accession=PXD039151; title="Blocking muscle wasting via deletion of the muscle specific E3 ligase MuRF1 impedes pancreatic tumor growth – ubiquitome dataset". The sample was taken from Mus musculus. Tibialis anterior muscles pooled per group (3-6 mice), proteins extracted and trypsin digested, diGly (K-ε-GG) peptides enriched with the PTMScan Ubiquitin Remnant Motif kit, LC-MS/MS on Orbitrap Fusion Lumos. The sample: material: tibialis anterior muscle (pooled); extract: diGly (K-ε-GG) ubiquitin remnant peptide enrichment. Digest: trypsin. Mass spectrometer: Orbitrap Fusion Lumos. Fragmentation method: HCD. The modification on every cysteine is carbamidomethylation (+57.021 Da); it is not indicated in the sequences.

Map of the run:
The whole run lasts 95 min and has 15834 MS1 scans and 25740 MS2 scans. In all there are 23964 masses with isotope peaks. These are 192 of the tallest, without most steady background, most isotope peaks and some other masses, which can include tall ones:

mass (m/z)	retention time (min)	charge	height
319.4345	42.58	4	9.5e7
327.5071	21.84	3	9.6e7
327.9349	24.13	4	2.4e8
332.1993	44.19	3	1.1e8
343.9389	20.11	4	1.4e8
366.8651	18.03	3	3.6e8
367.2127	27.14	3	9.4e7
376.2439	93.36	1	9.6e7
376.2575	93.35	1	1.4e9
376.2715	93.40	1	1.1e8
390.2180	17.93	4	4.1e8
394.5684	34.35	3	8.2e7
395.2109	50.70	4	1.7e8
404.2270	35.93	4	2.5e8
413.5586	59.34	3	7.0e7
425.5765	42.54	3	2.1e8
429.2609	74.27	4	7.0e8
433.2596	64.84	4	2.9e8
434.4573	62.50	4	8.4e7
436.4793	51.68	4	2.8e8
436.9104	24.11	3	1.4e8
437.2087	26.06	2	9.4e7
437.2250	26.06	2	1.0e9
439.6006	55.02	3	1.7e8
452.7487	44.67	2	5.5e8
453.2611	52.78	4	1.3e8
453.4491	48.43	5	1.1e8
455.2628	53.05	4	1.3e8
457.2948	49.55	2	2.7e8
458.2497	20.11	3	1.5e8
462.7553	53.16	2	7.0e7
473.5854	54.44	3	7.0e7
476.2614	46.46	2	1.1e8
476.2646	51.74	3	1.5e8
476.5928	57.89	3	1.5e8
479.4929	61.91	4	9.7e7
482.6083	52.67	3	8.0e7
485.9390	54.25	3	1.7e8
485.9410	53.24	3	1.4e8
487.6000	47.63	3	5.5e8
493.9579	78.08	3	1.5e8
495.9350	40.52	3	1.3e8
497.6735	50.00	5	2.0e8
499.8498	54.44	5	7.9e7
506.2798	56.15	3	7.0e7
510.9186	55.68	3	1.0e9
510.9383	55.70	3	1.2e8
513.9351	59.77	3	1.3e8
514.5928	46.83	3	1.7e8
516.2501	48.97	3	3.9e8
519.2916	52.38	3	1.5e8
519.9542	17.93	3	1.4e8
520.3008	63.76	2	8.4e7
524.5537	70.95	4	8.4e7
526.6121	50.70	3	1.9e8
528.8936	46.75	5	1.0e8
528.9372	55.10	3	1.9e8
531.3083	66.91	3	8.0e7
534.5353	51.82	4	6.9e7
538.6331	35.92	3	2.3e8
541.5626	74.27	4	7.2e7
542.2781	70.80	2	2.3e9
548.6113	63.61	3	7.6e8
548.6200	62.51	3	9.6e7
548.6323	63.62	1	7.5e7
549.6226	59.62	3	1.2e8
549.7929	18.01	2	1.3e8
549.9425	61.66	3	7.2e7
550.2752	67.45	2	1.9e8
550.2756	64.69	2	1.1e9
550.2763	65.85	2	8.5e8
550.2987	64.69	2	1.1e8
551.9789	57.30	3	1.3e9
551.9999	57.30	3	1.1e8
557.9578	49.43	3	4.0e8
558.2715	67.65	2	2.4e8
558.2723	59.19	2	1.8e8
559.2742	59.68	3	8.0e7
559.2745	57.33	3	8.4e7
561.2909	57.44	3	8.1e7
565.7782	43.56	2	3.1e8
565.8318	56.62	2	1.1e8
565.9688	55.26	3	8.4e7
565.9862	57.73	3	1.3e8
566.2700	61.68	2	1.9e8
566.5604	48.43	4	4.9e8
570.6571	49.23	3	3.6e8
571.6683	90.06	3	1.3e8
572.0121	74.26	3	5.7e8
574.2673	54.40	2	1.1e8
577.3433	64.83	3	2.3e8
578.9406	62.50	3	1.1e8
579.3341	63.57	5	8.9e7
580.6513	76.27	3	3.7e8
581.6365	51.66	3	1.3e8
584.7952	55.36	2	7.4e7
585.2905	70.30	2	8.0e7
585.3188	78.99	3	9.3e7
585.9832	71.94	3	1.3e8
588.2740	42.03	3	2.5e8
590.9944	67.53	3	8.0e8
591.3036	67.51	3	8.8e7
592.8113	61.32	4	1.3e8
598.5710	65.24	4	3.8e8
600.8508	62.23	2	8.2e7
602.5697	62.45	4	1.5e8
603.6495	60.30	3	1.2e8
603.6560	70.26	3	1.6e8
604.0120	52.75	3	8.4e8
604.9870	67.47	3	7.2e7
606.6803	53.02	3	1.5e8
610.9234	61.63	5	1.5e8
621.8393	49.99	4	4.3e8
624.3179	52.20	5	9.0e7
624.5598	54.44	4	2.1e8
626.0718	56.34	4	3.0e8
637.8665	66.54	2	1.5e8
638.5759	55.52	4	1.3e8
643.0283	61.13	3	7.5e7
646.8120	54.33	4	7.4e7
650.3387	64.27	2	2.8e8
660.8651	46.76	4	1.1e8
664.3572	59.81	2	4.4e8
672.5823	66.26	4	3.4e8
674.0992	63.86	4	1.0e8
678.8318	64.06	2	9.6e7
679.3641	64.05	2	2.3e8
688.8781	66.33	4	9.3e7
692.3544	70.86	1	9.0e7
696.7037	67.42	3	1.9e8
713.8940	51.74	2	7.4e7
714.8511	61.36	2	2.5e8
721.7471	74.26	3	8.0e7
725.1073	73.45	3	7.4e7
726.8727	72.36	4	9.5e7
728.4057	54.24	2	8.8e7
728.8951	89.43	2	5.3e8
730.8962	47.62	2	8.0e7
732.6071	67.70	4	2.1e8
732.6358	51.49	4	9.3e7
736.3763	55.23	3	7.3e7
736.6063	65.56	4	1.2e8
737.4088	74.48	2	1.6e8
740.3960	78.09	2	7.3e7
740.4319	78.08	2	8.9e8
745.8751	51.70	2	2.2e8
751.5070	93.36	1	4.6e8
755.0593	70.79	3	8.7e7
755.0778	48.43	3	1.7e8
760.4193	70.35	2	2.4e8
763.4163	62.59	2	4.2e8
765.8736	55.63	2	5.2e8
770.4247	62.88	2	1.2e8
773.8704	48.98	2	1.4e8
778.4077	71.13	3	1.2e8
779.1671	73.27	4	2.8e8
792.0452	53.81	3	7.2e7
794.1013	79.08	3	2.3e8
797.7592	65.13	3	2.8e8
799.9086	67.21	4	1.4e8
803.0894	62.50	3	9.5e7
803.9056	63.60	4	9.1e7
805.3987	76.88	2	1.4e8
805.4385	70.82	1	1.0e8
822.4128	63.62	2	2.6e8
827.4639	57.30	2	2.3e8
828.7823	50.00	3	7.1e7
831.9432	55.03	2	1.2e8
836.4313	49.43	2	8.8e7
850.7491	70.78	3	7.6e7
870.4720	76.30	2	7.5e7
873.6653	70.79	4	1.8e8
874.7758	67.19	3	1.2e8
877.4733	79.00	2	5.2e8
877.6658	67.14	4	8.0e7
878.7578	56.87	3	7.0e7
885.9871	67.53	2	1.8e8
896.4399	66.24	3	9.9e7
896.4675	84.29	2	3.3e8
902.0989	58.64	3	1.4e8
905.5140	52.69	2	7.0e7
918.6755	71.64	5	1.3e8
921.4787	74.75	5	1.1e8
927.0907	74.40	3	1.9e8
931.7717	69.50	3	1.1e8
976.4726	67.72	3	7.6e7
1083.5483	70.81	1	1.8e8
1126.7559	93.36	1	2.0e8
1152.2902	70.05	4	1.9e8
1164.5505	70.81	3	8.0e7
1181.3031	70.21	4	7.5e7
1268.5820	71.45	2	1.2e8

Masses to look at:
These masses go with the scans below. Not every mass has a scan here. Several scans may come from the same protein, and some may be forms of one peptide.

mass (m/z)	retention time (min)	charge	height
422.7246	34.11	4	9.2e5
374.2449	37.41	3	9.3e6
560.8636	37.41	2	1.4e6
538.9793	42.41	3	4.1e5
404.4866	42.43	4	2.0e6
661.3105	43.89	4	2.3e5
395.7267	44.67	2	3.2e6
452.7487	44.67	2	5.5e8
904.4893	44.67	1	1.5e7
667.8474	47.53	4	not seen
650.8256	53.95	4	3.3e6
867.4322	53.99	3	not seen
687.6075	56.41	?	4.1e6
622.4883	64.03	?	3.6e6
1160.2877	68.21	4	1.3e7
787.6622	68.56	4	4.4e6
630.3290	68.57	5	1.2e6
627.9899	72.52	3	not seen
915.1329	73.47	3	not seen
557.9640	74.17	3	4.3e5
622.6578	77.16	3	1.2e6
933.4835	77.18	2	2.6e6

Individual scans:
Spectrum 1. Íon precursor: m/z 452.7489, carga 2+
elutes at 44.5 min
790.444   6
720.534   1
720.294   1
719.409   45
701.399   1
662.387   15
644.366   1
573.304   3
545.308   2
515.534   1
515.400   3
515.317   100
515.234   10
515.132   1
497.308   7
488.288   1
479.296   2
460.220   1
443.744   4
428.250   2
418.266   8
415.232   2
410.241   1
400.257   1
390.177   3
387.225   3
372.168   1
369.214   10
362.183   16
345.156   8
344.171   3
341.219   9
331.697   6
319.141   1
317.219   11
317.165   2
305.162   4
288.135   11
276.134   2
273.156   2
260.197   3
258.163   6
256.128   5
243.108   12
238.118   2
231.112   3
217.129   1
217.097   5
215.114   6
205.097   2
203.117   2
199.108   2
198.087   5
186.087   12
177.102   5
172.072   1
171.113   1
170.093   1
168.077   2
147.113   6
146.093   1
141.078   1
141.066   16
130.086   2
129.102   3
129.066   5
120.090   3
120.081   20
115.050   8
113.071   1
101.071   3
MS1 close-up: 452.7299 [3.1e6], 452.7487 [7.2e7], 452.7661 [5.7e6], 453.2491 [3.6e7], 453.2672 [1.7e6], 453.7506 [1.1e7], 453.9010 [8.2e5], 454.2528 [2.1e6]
Fragment matches: 515.317 is y5, 719.409 is y7, 120.081 is immonium F, 362.183 is a5, 662.387 is y6, 186.087 is b3, 243.108 is b4, 317.219 is y3, 369.214 is PTGL internal, 115.050 is b2, 418.266 is y4, 497.308 is y5-18, 790.444 is y8, 147.113 is y1, 331.697 is y6(2+), 258.163 is y5(2+), 215.114 is a4, 256.128 is PTG internal, 177.102 is GF-28 internal, 129.066 is GA internal, 443.744 is p-18(2+), 129.102 is y1-18, 390.177 is b5, 260.197 is y2, 101.071 is GA-28 internal, 130.086 is y1-17, 199.108 is PT internal, 415.232 is y9-18(2+), 238.118 is PTG-18 internal, 205.097 is GF internal, 276.134 is AGF internal, 168.077 is b3-18, 372.168 is b5-18, 400.257 is y4-18, 701.399 is y7-18, 171.113 is GL internal
Proposed peptide: GGAGFPTGLK (firm)

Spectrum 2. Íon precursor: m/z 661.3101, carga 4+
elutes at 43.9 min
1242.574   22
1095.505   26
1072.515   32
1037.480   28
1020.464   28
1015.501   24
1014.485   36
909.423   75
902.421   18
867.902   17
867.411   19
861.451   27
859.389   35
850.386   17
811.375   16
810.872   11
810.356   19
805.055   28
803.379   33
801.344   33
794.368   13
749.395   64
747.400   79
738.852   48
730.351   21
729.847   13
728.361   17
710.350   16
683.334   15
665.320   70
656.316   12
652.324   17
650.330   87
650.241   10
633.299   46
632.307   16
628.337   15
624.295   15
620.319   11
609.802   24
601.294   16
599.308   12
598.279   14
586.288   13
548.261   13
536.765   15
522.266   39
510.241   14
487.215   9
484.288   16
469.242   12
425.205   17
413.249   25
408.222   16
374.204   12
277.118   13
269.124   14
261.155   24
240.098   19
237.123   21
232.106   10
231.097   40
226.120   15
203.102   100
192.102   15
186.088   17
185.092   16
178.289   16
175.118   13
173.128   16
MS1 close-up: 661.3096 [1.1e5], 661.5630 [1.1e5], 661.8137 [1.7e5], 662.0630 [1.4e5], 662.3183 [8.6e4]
Fragment matches: 203.102 is ET-28 internal, 650.330 is y5, 909.423 is y7, 665.320 is b11(2+), 749.395 is y6, 738.852 is b12(2+), 633.299 is y5-17, 231.097 is ET internal, 522.266 is y4, 803.379 is b13(2+), 1072.515 is b9, 1020.464 is y8-17, 1037.480 is y8, 413.249 is b3, 261.155 is y2, 730.351 is b12-17(2+), 867.411 is b14(2+), 728.361 is b6, 710.350 is b6-18, 408.222 is y3, 484.288 is b4, 601.294 is b10(2+), 536.765 is b9(2+), 729.847 is b12-18(2+), 794.368 is b13-18(2+), 277.118 is FE internal, 656.316 is b11-18(2+), 599.308 is b5
Proposed peptide: LGK[GG]ADETKDEQFEQCVQNFNK (firm)

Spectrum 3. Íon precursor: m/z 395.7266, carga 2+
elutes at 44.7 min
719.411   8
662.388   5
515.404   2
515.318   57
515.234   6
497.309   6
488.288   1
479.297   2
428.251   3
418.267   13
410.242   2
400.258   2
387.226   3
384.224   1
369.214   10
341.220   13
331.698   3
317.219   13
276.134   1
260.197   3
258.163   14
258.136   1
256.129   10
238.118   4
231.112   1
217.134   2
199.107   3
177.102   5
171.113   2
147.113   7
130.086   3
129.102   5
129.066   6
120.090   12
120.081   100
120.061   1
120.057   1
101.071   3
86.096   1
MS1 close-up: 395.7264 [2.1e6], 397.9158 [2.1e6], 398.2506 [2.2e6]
Compared with scan 1, this peptide measures about 114.04 Da lighter. The two peak together, so the shorter may have broken off the longer in the ion source. The peaks in common include scan 1's y2, y3, y4, y5, y5(2+), y6, y6(2+) and y7. Moved by the same mass: that scan's b4 to 129.066 (b2 here), b5 to 276.134 (b3 here).
Fragment matches: 120.081 is immonium F, 515.318 is y5, 258.163 is y5(2+), 418.267 is y4, 317.219 is y3, 256.129 is PTG internal, 369.214 is PTGL internal, 719.411 is y7, 147.113 is y1, 497.309 is y5-18, 129.066 is b2, 662.388 is y6, 129.102 is y1-18, 238.118 is PTG-18 internal, 199.107 is PT internal, 260.197 is y2, 101.071 is a2, 331.698 is y6(2+), 130.086 is y1-17, 171.113 is GL internal, 400.258 is y4-18, 276.134 is b3, 86.096 is immonium L/I
Proposed peptide: AGFPTGLK (firm)

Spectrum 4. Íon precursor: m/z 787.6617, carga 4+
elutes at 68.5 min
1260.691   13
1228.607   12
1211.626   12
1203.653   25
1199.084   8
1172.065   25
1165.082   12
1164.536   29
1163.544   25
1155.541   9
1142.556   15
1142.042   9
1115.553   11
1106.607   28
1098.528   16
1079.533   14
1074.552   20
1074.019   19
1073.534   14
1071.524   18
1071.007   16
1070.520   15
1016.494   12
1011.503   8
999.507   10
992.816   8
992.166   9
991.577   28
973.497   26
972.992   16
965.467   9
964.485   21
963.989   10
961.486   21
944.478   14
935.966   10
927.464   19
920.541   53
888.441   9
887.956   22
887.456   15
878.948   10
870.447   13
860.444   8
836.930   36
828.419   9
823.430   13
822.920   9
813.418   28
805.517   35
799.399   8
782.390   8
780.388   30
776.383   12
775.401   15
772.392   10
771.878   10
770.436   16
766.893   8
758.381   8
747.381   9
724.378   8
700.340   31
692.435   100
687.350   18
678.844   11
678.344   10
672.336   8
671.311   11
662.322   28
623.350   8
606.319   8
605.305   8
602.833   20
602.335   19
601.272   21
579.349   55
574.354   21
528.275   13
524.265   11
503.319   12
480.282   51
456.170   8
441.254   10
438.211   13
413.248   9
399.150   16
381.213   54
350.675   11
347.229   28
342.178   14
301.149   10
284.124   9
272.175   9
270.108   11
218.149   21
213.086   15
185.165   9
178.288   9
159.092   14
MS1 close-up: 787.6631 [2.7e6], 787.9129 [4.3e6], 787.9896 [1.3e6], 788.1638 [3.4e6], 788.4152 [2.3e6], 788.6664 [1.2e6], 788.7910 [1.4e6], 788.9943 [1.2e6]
Fragment matches: 692.435 is y6, 579.349 is y5, 381.213 is y3, 920.541 is y8, 480.282 is y4, 836.930 is b14(2+), 805.517 is y7, 700.340 is b6, 780.388 is b13(2+), 991.577 is y9, 813.418 is b7, 1106.607 is y10, 973.497 is b17(2+)+i, 1203.653 is y11, 1172.065 is b21(2+), 1163.544 is b21-17(2+), 887.956 is y16(2+), 964.485 is b17-17(2+), 601.272 is b5, 218.149 is y2, 602.833 is y11(2+)+i, 602.335 is y11(2+), 927.464 is b8, 687.350 is b12(2+), 972.992 is b17(2+), 399.150 is PDAD internal, 1098.528 is b10, 213.086 is PD internal, 1070.520 is b19-17(2+), 887.456 is b15(2+), 944.478 is b16(2+), 159.092 is immonium W, 1260.691 is y12, 438.211 is b4, 1228.607 is b22(2+), 270.108 is GPD internal, 350.675 is b6(2+), 678.844 is b12-17(2+), 878.948 is b15-17(2+), 771.878 is b13-17(2+), 935.966 is b16-17(2+), 678.344 is b12-18(2+), 301.149 is b3, 963.989 is b17-18(2+), 828.419 is b14-17(2+), 284.124 is b3-17, 605.305 is b11-17(2+)
Proposed peptide: KGDHYVLNGNKFWITNGPDADILVVYAK (firm)

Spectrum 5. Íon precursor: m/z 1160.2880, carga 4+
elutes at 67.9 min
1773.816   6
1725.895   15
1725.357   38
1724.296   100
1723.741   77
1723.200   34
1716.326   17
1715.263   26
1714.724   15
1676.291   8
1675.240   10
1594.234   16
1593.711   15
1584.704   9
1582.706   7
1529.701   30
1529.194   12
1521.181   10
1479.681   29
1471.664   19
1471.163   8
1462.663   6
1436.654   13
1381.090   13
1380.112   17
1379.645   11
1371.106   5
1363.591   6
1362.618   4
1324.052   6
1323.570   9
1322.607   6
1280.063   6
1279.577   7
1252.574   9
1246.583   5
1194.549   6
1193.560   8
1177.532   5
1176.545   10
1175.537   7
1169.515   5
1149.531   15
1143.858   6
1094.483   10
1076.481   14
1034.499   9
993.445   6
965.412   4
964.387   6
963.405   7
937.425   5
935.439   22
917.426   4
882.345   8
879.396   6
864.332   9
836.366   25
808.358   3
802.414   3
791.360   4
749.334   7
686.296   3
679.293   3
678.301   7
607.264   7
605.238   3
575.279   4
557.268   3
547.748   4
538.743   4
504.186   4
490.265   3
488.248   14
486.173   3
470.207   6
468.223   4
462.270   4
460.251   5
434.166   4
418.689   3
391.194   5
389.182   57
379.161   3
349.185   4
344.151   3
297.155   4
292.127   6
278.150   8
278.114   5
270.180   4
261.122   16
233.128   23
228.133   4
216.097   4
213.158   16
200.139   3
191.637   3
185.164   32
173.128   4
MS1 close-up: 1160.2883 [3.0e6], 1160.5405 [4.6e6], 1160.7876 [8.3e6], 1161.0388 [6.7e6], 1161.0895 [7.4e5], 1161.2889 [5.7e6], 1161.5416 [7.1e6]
Fragment matches: -
Proposed peptide: not identified

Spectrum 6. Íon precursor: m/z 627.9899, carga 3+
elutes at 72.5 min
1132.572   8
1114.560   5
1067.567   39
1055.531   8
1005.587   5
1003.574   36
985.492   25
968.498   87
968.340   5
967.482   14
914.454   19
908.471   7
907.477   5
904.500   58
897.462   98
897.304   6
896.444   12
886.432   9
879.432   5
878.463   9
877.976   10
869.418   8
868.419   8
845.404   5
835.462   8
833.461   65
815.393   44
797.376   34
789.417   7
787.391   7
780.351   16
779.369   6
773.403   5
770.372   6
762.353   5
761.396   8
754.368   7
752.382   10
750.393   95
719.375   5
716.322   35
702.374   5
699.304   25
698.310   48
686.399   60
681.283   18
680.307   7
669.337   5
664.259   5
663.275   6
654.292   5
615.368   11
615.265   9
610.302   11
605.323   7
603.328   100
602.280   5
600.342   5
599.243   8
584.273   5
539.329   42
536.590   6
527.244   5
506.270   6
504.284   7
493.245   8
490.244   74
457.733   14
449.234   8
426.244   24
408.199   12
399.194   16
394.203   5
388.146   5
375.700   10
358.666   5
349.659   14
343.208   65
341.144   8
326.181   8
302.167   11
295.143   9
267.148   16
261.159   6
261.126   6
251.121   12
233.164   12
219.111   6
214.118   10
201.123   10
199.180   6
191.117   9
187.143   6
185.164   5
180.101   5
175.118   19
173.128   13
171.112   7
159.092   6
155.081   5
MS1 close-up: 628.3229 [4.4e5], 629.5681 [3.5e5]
Fragment matches: 603.328 is y5, 897.462 is y7, 750.393 is y6, 968.498 is y8, 490.244 is y4, 833.461 is y7-64, 343.208 is y3, 686.399 is y6-64, 904.500 is y8-64, 698.310 is b7-18, 815.393 is b8, 539.329 is y5-64, 1067.567 is y9, 1003.574 is y9-64, 716.322 is b7, 797.376 is b8-18, 985.492 is b10, 426.244 is y4-64, 914.454 is b9, 175.118 is y1, 267.148 is FF-28 internal, 967.482 is b10-18, 173.128 is TV-28 internal, 896.444 is b9-18, 233.164 is FI-28 internal, 302.167 is y5(2+), 214.118 is b2, 375.700 is y6(2+), 201.123 is TV internal, 295.143 is FF internal, 615.265 is b6, 191.117 is AF-28 internal, 449.234 is y7(2+), 341.144 is b4-17, 326.181 is y3-17, 171.112 is VA internal, 787.391 is a8, 261.159 is FI internal, 261.126 is IM[Oxidation] internal, 219.111 is AF internal, 388.146 is NGSE internal
Proposed peptide: VNGSEQTVVAFFIM[Oxidation]PAR (firm)

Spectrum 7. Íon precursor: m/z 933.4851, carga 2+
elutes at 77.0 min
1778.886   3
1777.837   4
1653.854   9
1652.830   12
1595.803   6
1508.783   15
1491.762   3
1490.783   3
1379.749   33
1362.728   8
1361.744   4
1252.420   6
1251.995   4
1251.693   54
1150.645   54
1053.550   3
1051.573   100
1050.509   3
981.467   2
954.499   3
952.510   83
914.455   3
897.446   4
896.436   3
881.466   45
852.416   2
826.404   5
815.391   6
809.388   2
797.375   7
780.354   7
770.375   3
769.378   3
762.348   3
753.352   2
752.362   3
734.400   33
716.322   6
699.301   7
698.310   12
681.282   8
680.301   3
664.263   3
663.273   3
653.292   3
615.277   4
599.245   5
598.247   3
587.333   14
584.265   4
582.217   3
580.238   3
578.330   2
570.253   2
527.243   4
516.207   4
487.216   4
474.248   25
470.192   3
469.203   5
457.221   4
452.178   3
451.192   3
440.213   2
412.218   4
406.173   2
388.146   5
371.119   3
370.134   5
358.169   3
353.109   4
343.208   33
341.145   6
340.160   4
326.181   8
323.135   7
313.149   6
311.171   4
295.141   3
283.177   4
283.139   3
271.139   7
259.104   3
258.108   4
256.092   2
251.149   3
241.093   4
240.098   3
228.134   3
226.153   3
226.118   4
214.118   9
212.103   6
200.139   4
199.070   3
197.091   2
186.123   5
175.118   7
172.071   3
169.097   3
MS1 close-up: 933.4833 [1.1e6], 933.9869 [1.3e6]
Compared with scan 6, this peptide measures about 15.99 Da lighter. Shared peaks include that scan's b2, b6, b7, b8, b9, y1 and y3. Shifted by that mass: that scan's y4 to 474.248, y5 to 587.333, y6 to 734.400, y7 to 881.466, y8 to 952.510.
Fragment matches: 1051.573 is y9, 952.510 is y8, 1150.645 is y10, 1251.693 is y11, 881.466 is y7, 734.400 is y6, 1379.749 is y12, 343.208 is y3, 474.248 is y4, 1508.783 is y13, 587.333 is y5, 1652.830 is y15, 698.310 is b7-18, 214.118 is b2, 1362.728 is y12-17, 326.181 is y3-17, 175.118 is y1, 699.301 is b7-17, 797.375 is b8-18, 271.139 is b3, 1595.803 is y14, 716.322 is b7, 815.391 is b8, 341.145 is b4-17, 186.123 is a2, 388.146 is NGSE internal, 469.203 is b5-18, 1361.744 is y12-18, 258.108 is EQ internal, 457.221 is y4-17, 241.093 is NGS-18 internal, 340.160 is b4-18, 615.277 is b6, 487.216 is b5, 897.446 is b9-18+i, 896.436 is b9-18, 1491.762 is y13-17, 169.097 is PA internal, 172.071 is NG internal, 295.141 is FF internal, 1490.783 is y13-18, 358.169 is b4, 598.247 is b6-17, 914.455 is b9, 240.098 is EQ-18 internal, 259.104 is NGS internal, 470.192 is b5-17, 197.091 is b2-17
Proposed peptide: VNGSEQTVVAFFIMPAR (firm)

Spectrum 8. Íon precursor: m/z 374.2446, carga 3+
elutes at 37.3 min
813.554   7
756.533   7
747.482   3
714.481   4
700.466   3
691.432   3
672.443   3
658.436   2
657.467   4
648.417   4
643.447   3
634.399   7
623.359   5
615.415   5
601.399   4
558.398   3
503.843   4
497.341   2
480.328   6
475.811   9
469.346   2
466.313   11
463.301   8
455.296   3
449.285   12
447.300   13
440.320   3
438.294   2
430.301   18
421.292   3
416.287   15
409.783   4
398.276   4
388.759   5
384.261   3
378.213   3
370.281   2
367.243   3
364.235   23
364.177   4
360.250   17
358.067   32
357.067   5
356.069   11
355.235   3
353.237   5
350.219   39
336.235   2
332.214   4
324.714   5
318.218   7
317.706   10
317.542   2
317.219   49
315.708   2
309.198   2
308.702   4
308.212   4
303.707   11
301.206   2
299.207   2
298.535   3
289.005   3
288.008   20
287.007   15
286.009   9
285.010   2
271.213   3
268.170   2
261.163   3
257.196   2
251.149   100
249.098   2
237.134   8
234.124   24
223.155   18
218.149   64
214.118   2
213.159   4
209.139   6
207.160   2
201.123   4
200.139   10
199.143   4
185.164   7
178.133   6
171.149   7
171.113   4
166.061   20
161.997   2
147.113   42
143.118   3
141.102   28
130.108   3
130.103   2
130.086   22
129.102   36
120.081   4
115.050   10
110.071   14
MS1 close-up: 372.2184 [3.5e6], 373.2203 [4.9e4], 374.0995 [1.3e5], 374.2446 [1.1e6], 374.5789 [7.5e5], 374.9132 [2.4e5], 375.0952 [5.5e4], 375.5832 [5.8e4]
Fragment matches: 251.149 is b2, 218.149 is y2, 317.219 is y3, 147.113 is y1, 350.219 is b3, 129.102 is y1-18, 130.086 is y1-17, 223.155 is a2, 430.301 is y4, 110.071 is immonium H, 449.285 is b4, 200.139 is y2-18, 237.134 is HV internal, 171.149 is VV-28 internal, 185.164 is IV-28 internal, 209.139 is HV-28 internal, 213.159 is IV internal, 199.143 is VV internal, 171.113 is VA internal, 332.214 is b3-18, 201.123 is y2-17, 143.118 is VA-28 internal, 455.296 is VK[GG]I internal, 672.443 is y5, 421.292 is a4, 691.432 is b5, 299.207 is y3-18
Proposed peptide: LHVVK[GG]IVAK (firm)

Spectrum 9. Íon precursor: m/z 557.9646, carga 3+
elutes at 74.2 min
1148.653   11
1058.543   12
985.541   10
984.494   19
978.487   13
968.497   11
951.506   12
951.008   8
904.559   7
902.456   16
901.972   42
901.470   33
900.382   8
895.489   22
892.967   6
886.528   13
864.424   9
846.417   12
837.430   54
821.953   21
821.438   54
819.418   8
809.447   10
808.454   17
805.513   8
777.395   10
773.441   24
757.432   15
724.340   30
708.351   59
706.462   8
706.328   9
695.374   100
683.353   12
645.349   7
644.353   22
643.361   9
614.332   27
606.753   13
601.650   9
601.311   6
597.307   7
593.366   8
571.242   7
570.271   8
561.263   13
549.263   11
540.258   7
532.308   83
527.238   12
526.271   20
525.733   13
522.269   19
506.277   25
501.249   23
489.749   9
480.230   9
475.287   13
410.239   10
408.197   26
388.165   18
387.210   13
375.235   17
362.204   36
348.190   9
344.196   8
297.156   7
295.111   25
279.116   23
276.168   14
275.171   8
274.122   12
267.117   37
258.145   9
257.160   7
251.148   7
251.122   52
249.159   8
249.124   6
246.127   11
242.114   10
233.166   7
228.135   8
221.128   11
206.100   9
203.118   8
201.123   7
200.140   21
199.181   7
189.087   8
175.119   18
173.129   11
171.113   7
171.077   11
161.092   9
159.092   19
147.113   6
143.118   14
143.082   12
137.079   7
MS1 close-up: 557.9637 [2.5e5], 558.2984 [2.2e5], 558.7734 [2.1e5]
Fragment matches: 695.374 is y6, 532.308 is y5, 362.204 is y3, 614.332 is b5, 501.249 is b4, 895.489 is y8, 200.140 is a2, 388.165 is b3, 808.454 is y7, 475.287 is y4, 1058.543 is y9, 846.417 is b7-18, 777.395 is b6, 864.424 is b7, 348.190 is y6(2+), 258.145 is y2-17, 228.135 is b2, 344.196 is y3-18, 275.171 is y2, 597.307 is b5-17, 257.160 is y2-18, 147.113 is y1
Proposed peptide: NLCLLYSLYGISQK (firm)

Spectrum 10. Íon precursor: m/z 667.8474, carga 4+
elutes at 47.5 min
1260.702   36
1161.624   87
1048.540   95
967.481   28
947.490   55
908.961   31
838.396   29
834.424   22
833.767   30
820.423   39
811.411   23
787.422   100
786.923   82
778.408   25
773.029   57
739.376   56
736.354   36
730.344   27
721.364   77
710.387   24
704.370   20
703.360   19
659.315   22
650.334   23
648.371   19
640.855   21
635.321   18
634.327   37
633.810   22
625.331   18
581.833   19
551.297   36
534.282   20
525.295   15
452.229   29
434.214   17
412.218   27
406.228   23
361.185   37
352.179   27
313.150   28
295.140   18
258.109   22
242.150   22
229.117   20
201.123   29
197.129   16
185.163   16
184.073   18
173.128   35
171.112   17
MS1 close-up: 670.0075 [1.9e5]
Fragment matches: 787.422 is y14(2+)+i, 1048.540 is y9, 1161.624 is y10, 786.923 is y14(2+), 721.364 is b8-18, 739.376 is b8, 947.490 is y8, 634.327 is b7-18, 361.185 is b8-18(2+), 1260.702 is y11, 551.297 is b6, 173.128 is VT-28 internal, 908.961 is y16(2+), 452.229 is b5, 201.123 is VT internal, 967.481 is b10, 313.150 is PSQ internal, 412.218 is PSQV internal, 778.408 is y14-17(2+), 406.228 is y4, 229.117 is ID internal, 648.371 is y5, 295.140 is PSQ-18 internal, 171.112 is GI internal, 434.214 is b5-18
Proposed peptide: HGIGSVTSIDEPSQVITGNQK[GG]ATSK (firm)

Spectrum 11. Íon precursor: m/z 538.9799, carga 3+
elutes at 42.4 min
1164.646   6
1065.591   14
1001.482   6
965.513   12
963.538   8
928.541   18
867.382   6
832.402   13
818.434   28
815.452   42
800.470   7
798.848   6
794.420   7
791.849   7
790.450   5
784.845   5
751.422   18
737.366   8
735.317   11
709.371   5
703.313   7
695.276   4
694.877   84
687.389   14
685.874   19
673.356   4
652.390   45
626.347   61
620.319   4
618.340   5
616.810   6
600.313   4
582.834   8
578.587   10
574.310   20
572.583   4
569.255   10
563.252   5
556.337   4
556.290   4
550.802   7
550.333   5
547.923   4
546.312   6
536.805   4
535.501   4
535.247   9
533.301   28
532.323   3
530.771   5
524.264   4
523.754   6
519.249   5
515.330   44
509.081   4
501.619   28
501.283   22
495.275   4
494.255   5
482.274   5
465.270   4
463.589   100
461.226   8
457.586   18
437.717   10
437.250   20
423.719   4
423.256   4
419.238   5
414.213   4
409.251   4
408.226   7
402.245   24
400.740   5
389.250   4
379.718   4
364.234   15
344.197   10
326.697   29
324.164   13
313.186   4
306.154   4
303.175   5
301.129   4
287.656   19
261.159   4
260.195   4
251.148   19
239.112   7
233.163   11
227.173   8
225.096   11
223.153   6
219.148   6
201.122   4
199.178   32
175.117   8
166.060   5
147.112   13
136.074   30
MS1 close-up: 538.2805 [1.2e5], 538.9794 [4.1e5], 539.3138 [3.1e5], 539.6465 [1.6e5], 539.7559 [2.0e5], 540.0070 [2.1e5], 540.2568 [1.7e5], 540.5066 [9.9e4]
Fragment matches: 463.589 is y11(3+), 694.877 is y11(2+), 626.347 is y10(2+), 652.390 is y5, 515.330 is y4, 815.452 is y6, 199.178 is a2, 136.074 is immonium Y, 326.697 is y5(2+), 533.301 is y8(2+), 501.619 is y12(3+)+i, 402.245 is y3, 501.283 is y12(3+), 437.250 is LHSV internal, 685.874 is y11-18(2+), 251.148 is LH internal, 928.541 is y7, 751.422 is y12(2+), 364.234 is b3, 1065.591 is y8, 687.389 is b6, 324.164 is HSV internal, 225.096 is HS internal, 344.197 is b6(2+), 963.538 is b8, 227.173 is b2, 582.834 is y9(2+), 175.117 is y1, 461.226 is HSVH internal, 550.802 is b9(2+), 800.470 is b7, 408.226 is y6(2+), 1164.646 is y9, 223.153 is LH-28 internal, 400.740 is b7(2+), 303.175 is y2, 482.274 is b8(2+), 550.333 is b5, 301.129 is YH internal, 306.154 is HSV-18 internal, 414.213 is HLY internal, 532.323 is b5-18
Proposed peptide: ILHSVHLYHIVQR (firm)

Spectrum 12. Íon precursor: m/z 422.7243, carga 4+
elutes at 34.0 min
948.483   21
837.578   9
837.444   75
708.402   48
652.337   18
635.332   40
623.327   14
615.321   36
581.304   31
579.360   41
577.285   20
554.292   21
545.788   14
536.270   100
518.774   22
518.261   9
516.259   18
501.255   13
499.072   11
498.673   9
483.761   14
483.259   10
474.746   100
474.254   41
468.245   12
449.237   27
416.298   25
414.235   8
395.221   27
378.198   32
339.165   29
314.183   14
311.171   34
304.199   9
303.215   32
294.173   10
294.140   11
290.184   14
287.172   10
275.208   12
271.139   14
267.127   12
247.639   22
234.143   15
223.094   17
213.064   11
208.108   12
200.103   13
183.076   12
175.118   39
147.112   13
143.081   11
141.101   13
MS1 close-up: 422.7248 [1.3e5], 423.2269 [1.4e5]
Fragment matches: -
Proposed peptide: not identified

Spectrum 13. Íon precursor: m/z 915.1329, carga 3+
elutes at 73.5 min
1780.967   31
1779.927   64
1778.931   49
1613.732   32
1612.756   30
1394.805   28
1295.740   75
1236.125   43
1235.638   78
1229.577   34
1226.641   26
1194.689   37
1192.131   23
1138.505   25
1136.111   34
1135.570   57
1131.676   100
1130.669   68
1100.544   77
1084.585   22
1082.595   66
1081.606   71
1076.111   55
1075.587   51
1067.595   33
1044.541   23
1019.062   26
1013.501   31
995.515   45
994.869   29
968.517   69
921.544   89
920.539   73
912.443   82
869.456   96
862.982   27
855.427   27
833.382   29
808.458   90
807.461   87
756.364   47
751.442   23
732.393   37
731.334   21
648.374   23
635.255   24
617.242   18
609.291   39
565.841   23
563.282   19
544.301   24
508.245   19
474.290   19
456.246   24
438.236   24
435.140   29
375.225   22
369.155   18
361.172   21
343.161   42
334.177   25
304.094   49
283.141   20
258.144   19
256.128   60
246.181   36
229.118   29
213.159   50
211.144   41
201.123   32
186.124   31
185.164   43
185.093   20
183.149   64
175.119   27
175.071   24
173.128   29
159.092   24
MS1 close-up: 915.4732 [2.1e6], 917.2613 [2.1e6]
Fragment matches: 808.458 is y7+i, 807.461 is y7, 912.443 is b18(2+), 1235.638 is y23(2+), 920.539 is y8, 1130.669 is y10, 256.128 is b3-18, 1135.570 is b22(2+), 343.161 is b4-18, 246.181 is y2, 1613.732 is b16, 1226.641 is y23-18(2+), 334.177 is VSF internal, 159.092 is immonium W, 175.071 is b2, 565.841 is y10(2+), 1192.131 is y22(2+), 375.225 is y3, 361.172 is b4, 474.290 is y4, 508.245 is b5
Proposed peptide: SSVSFSWGKPAYDGGSPIIGYLVEVK (tentative)

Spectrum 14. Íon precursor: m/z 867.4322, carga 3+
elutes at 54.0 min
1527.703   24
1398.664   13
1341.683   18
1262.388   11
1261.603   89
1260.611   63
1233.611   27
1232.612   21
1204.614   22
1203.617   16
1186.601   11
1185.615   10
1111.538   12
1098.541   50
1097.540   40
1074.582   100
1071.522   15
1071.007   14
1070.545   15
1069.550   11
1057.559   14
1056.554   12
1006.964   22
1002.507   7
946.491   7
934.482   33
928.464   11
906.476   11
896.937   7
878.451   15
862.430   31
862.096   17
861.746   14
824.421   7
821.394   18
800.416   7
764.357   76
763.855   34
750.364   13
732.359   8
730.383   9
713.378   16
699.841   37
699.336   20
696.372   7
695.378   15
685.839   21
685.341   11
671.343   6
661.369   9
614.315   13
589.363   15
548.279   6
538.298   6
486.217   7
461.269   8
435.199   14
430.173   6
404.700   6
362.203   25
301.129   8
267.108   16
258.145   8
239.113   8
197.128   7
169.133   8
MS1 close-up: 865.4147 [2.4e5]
Fragment matches: 1074.582 is y10, 1260.611 is b9, 1098.541 is b8+i, 1097.540 is b8, 763.855 is b11(2+), 934.482 is b7, 1233.611 is a9+i, 362.203 is y3, 1204.614 is y11+i, 1232.612 is a9, 699.336 is b10(2+), 821.394 is b6, 267.108 is HE internal, 1203.617 is y11, 1070.545 is a8+i, 589.363 is y5, 878.451 is y8, 435.199 is b3, 861.746 is p-17(3+), 1057.559 is y10-17, 614.315 is PVSSDK internal, 1056.554 is y10-18, 1111.538 is b18-17(2+), 1186.601 is y11-17, 1069.550 is a8, 1185.615 is y11-18, 661.369 is b5, 169.133 is PV-28 internal, 461.269 is y4, 301.129 is YH internal, 239.113 is HE-28 internal, 258.145 is y2-17, 197.128 is PV internal, 486.217 is PVSSD internal, 430.173 is YHE internal, 548.279 is b4
Proposed peptide: RYDLLCLYYHEPVSSDKVSQK (firm)

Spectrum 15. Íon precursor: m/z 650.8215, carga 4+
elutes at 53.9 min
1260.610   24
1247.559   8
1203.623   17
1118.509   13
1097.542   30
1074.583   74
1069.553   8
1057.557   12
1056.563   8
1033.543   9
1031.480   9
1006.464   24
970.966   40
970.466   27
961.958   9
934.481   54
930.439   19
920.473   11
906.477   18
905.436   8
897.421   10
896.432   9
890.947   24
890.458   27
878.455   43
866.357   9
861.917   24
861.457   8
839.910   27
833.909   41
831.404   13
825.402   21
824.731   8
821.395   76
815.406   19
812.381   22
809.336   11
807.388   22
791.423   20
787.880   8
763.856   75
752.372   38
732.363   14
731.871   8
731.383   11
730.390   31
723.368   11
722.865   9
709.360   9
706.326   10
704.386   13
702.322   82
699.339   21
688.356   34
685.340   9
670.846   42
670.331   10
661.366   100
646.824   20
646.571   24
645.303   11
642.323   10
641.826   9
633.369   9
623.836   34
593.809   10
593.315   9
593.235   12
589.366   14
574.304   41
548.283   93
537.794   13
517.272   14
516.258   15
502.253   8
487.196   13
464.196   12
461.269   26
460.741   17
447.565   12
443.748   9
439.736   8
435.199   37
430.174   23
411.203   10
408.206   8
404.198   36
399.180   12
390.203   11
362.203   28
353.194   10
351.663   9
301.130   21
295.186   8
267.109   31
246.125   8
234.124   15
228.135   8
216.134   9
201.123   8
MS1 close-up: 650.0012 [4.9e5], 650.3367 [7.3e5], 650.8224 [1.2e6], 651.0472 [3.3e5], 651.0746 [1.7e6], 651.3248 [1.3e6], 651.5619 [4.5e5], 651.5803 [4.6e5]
The same neutral mass as scan 14, in a different charge state and at about the same time. Shared peaks include that scan's b10(2+), b11(2+), y3, y4, y5, y8, y10 and y11.
Fragment matches: 661.366 is b5, 548.283 is b4, 821.395 is b6, 763.856 is b11(2+), 1074.583 is y10, 934.481 is b7, 878.455 is y8, 670.846 is y12(2+), 833.909 is y14(2+), 970.966 is y16(2+)+i, 752.372 is y13(2+), 435.199 is b3, 267.109 is HE internal, 1097.542 is b8, 362.203 is y3, 890.458 is y15(2+), 970.466 is y16(2+), 461.269 is y4, 1260.610 is b9, 1006.464 is b16(2+), 861.917 is b13(2+), 646.571 is p-17(4+), 430.174 is YHE internal, 812.381 is b12(2+), 301.130 is YH internal, 825.402 is y14-17(2+), 699.339 is b10(2+), 646.824 is p-17(4+)+i, 791.423 is y7, 815.406 is y20(3+), 1203.623 is y11, 589.366 is y5, 537.794 is y10(2+), 704.386 is y6, 1057.557 is y10-17, 447.565 is y12(3+), 593.235 is YYHE internal, 464.196 is YYH internal, 593.809 is y11-17(2+), 411.203 is b6(2+), 633.369 is a5, 961.958 is y16-17(2+), 593.315 is y11-18(2+), 896.432 is b14-18(2+), 439.736 is y8(2+), 1056.563 is y10-18, 905.436 is b14(2+), 295.186 is y5(2+), 1069.553 is a8
Proposed peptide: RYDLLCLYYHEPVSSDKVSQK (good)

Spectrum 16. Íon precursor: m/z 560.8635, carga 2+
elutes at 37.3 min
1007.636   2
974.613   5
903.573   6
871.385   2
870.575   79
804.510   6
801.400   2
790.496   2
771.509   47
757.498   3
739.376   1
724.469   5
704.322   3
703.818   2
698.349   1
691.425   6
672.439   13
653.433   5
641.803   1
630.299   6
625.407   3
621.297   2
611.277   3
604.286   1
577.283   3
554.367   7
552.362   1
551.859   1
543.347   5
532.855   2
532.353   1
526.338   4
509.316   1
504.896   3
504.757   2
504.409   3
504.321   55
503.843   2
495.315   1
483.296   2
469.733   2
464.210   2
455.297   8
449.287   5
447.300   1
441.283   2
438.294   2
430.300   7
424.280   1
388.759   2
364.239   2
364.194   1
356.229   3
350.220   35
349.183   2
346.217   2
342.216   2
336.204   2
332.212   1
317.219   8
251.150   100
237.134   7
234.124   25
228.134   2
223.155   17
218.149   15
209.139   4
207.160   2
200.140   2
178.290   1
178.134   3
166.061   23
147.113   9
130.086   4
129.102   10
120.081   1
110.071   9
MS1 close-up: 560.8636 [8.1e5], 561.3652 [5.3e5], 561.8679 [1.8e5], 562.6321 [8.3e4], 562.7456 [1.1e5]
The same neutral mass as scan 8, in a different charge state and at about the same time. Recurring here: that scan's b3, b4, b5, y1, y2, y3, y4 and y5.
Fragment matches: 251.150 is b2, 870.575 is y7, 504.321 is y8(2+), 771.509 is y6, 350.220 is b3, 223.155 is a2, 218.149 is y2, 672.439 is y5, 129.102 is y1-18, 147.113 is y1, 110.071 is immonium H, 317.219 is y3, 455.297 is VK[GG]I internal, 430.300 is y4, 554.367 is VVK[GG]I internal, 237.134 is HV internal, 903.573 is b7, 691.425 is b5, 804.510 is b6, 449.287 is b4, 974.613 is b8, 209.139 is HV-28 internal, 130.086 is y1-17, 356.229 is K[GG]I internal, 200.140 is y2-18, 441.283 is VVK[GG] internal, 1007.636 is y8, 336.204 is HVV internal, 346.217 is b5(2+), 342.216 is VK[GG] internal, 332.212 is b3-18, 551.859 is p-18(2+)
Proposed peptide: LHVVK[GG]IVAK (firm)

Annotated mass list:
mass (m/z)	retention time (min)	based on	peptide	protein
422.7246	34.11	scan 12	unknown	-
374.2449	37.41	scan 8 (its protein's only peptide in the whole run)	LHVVK[GG]IVAK	Clic5 (rests on one peptide)
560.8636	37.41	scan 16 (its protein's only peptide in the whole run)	LHVVK[GG]IVAK	Clic5 (rests on one peptide)
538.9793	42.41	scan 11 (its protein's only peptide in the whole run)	ILHSVHLYHIVQR	Abcd2 (rests on one peptide)
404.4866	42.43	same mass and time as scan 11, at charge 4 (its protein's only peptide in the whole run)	ILHSVHLYHIVQR	Abcd2 (rests on one peptide)
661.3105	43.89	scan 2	LGK[GG]ADETKDEQFEQCVQNFNK	Bin1
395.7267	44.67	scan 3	AGFPTGLK	Ndufv1
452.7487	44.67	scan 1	GGAGFPTGLK	Ndufv1
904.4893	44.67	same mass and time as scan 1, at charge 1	GGAGFPTGLK	Ndufv1
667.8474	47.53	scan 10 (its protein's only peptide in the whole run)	HGIGSVTSIDEPSQVITGNQK[GG]ATSK	Ppp1r3a (rests on one peptide)
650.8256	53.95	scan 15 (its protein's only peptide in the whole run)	RYDLLCLYYHEPVSSDKVSQK	Casq2 (rests on one peptide)
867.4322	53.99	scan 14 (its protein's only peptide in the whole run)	RYDLLCLYYHEPVSSDKVSQK	Casq2 (rests on one peptide)
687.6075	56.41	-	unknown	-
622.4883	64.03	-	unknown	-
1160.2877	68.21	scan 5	unknown	-
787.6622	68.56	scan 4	KGDHYVLNGNKFWITNGPDADILVVYAK	Ivd
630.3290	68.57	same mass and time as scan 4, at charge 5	KGDHYVLNGNKFWITNGPDADILVVYAK	Ivd
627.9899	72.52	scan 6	VNGSEQTVVAFFIM[Oxidation]PAR	Gys1
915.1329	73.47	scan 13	SSVSFSWGKPAYDGGSPIIGYLVEVK (only a guess)	-
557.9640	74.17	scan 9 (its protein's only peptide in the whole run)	NLCLLYSLYGISQK	Acox1 (rests on one peptide)
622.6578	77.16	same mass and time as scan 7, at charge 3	VNGSEQTVVAFFIMPAR	Gys1
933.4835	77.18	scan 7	VNGSEQTVVAFFIMPAR	Gys1

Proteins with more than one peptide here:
- Scans 1 and 3: 2 peptides of NADH dehydrogenase [ubiquinone] flavoprotein 1, mitochondrial (Ndufv1, Q91YT0). These scans cover residues 89-98 of its 464 residues.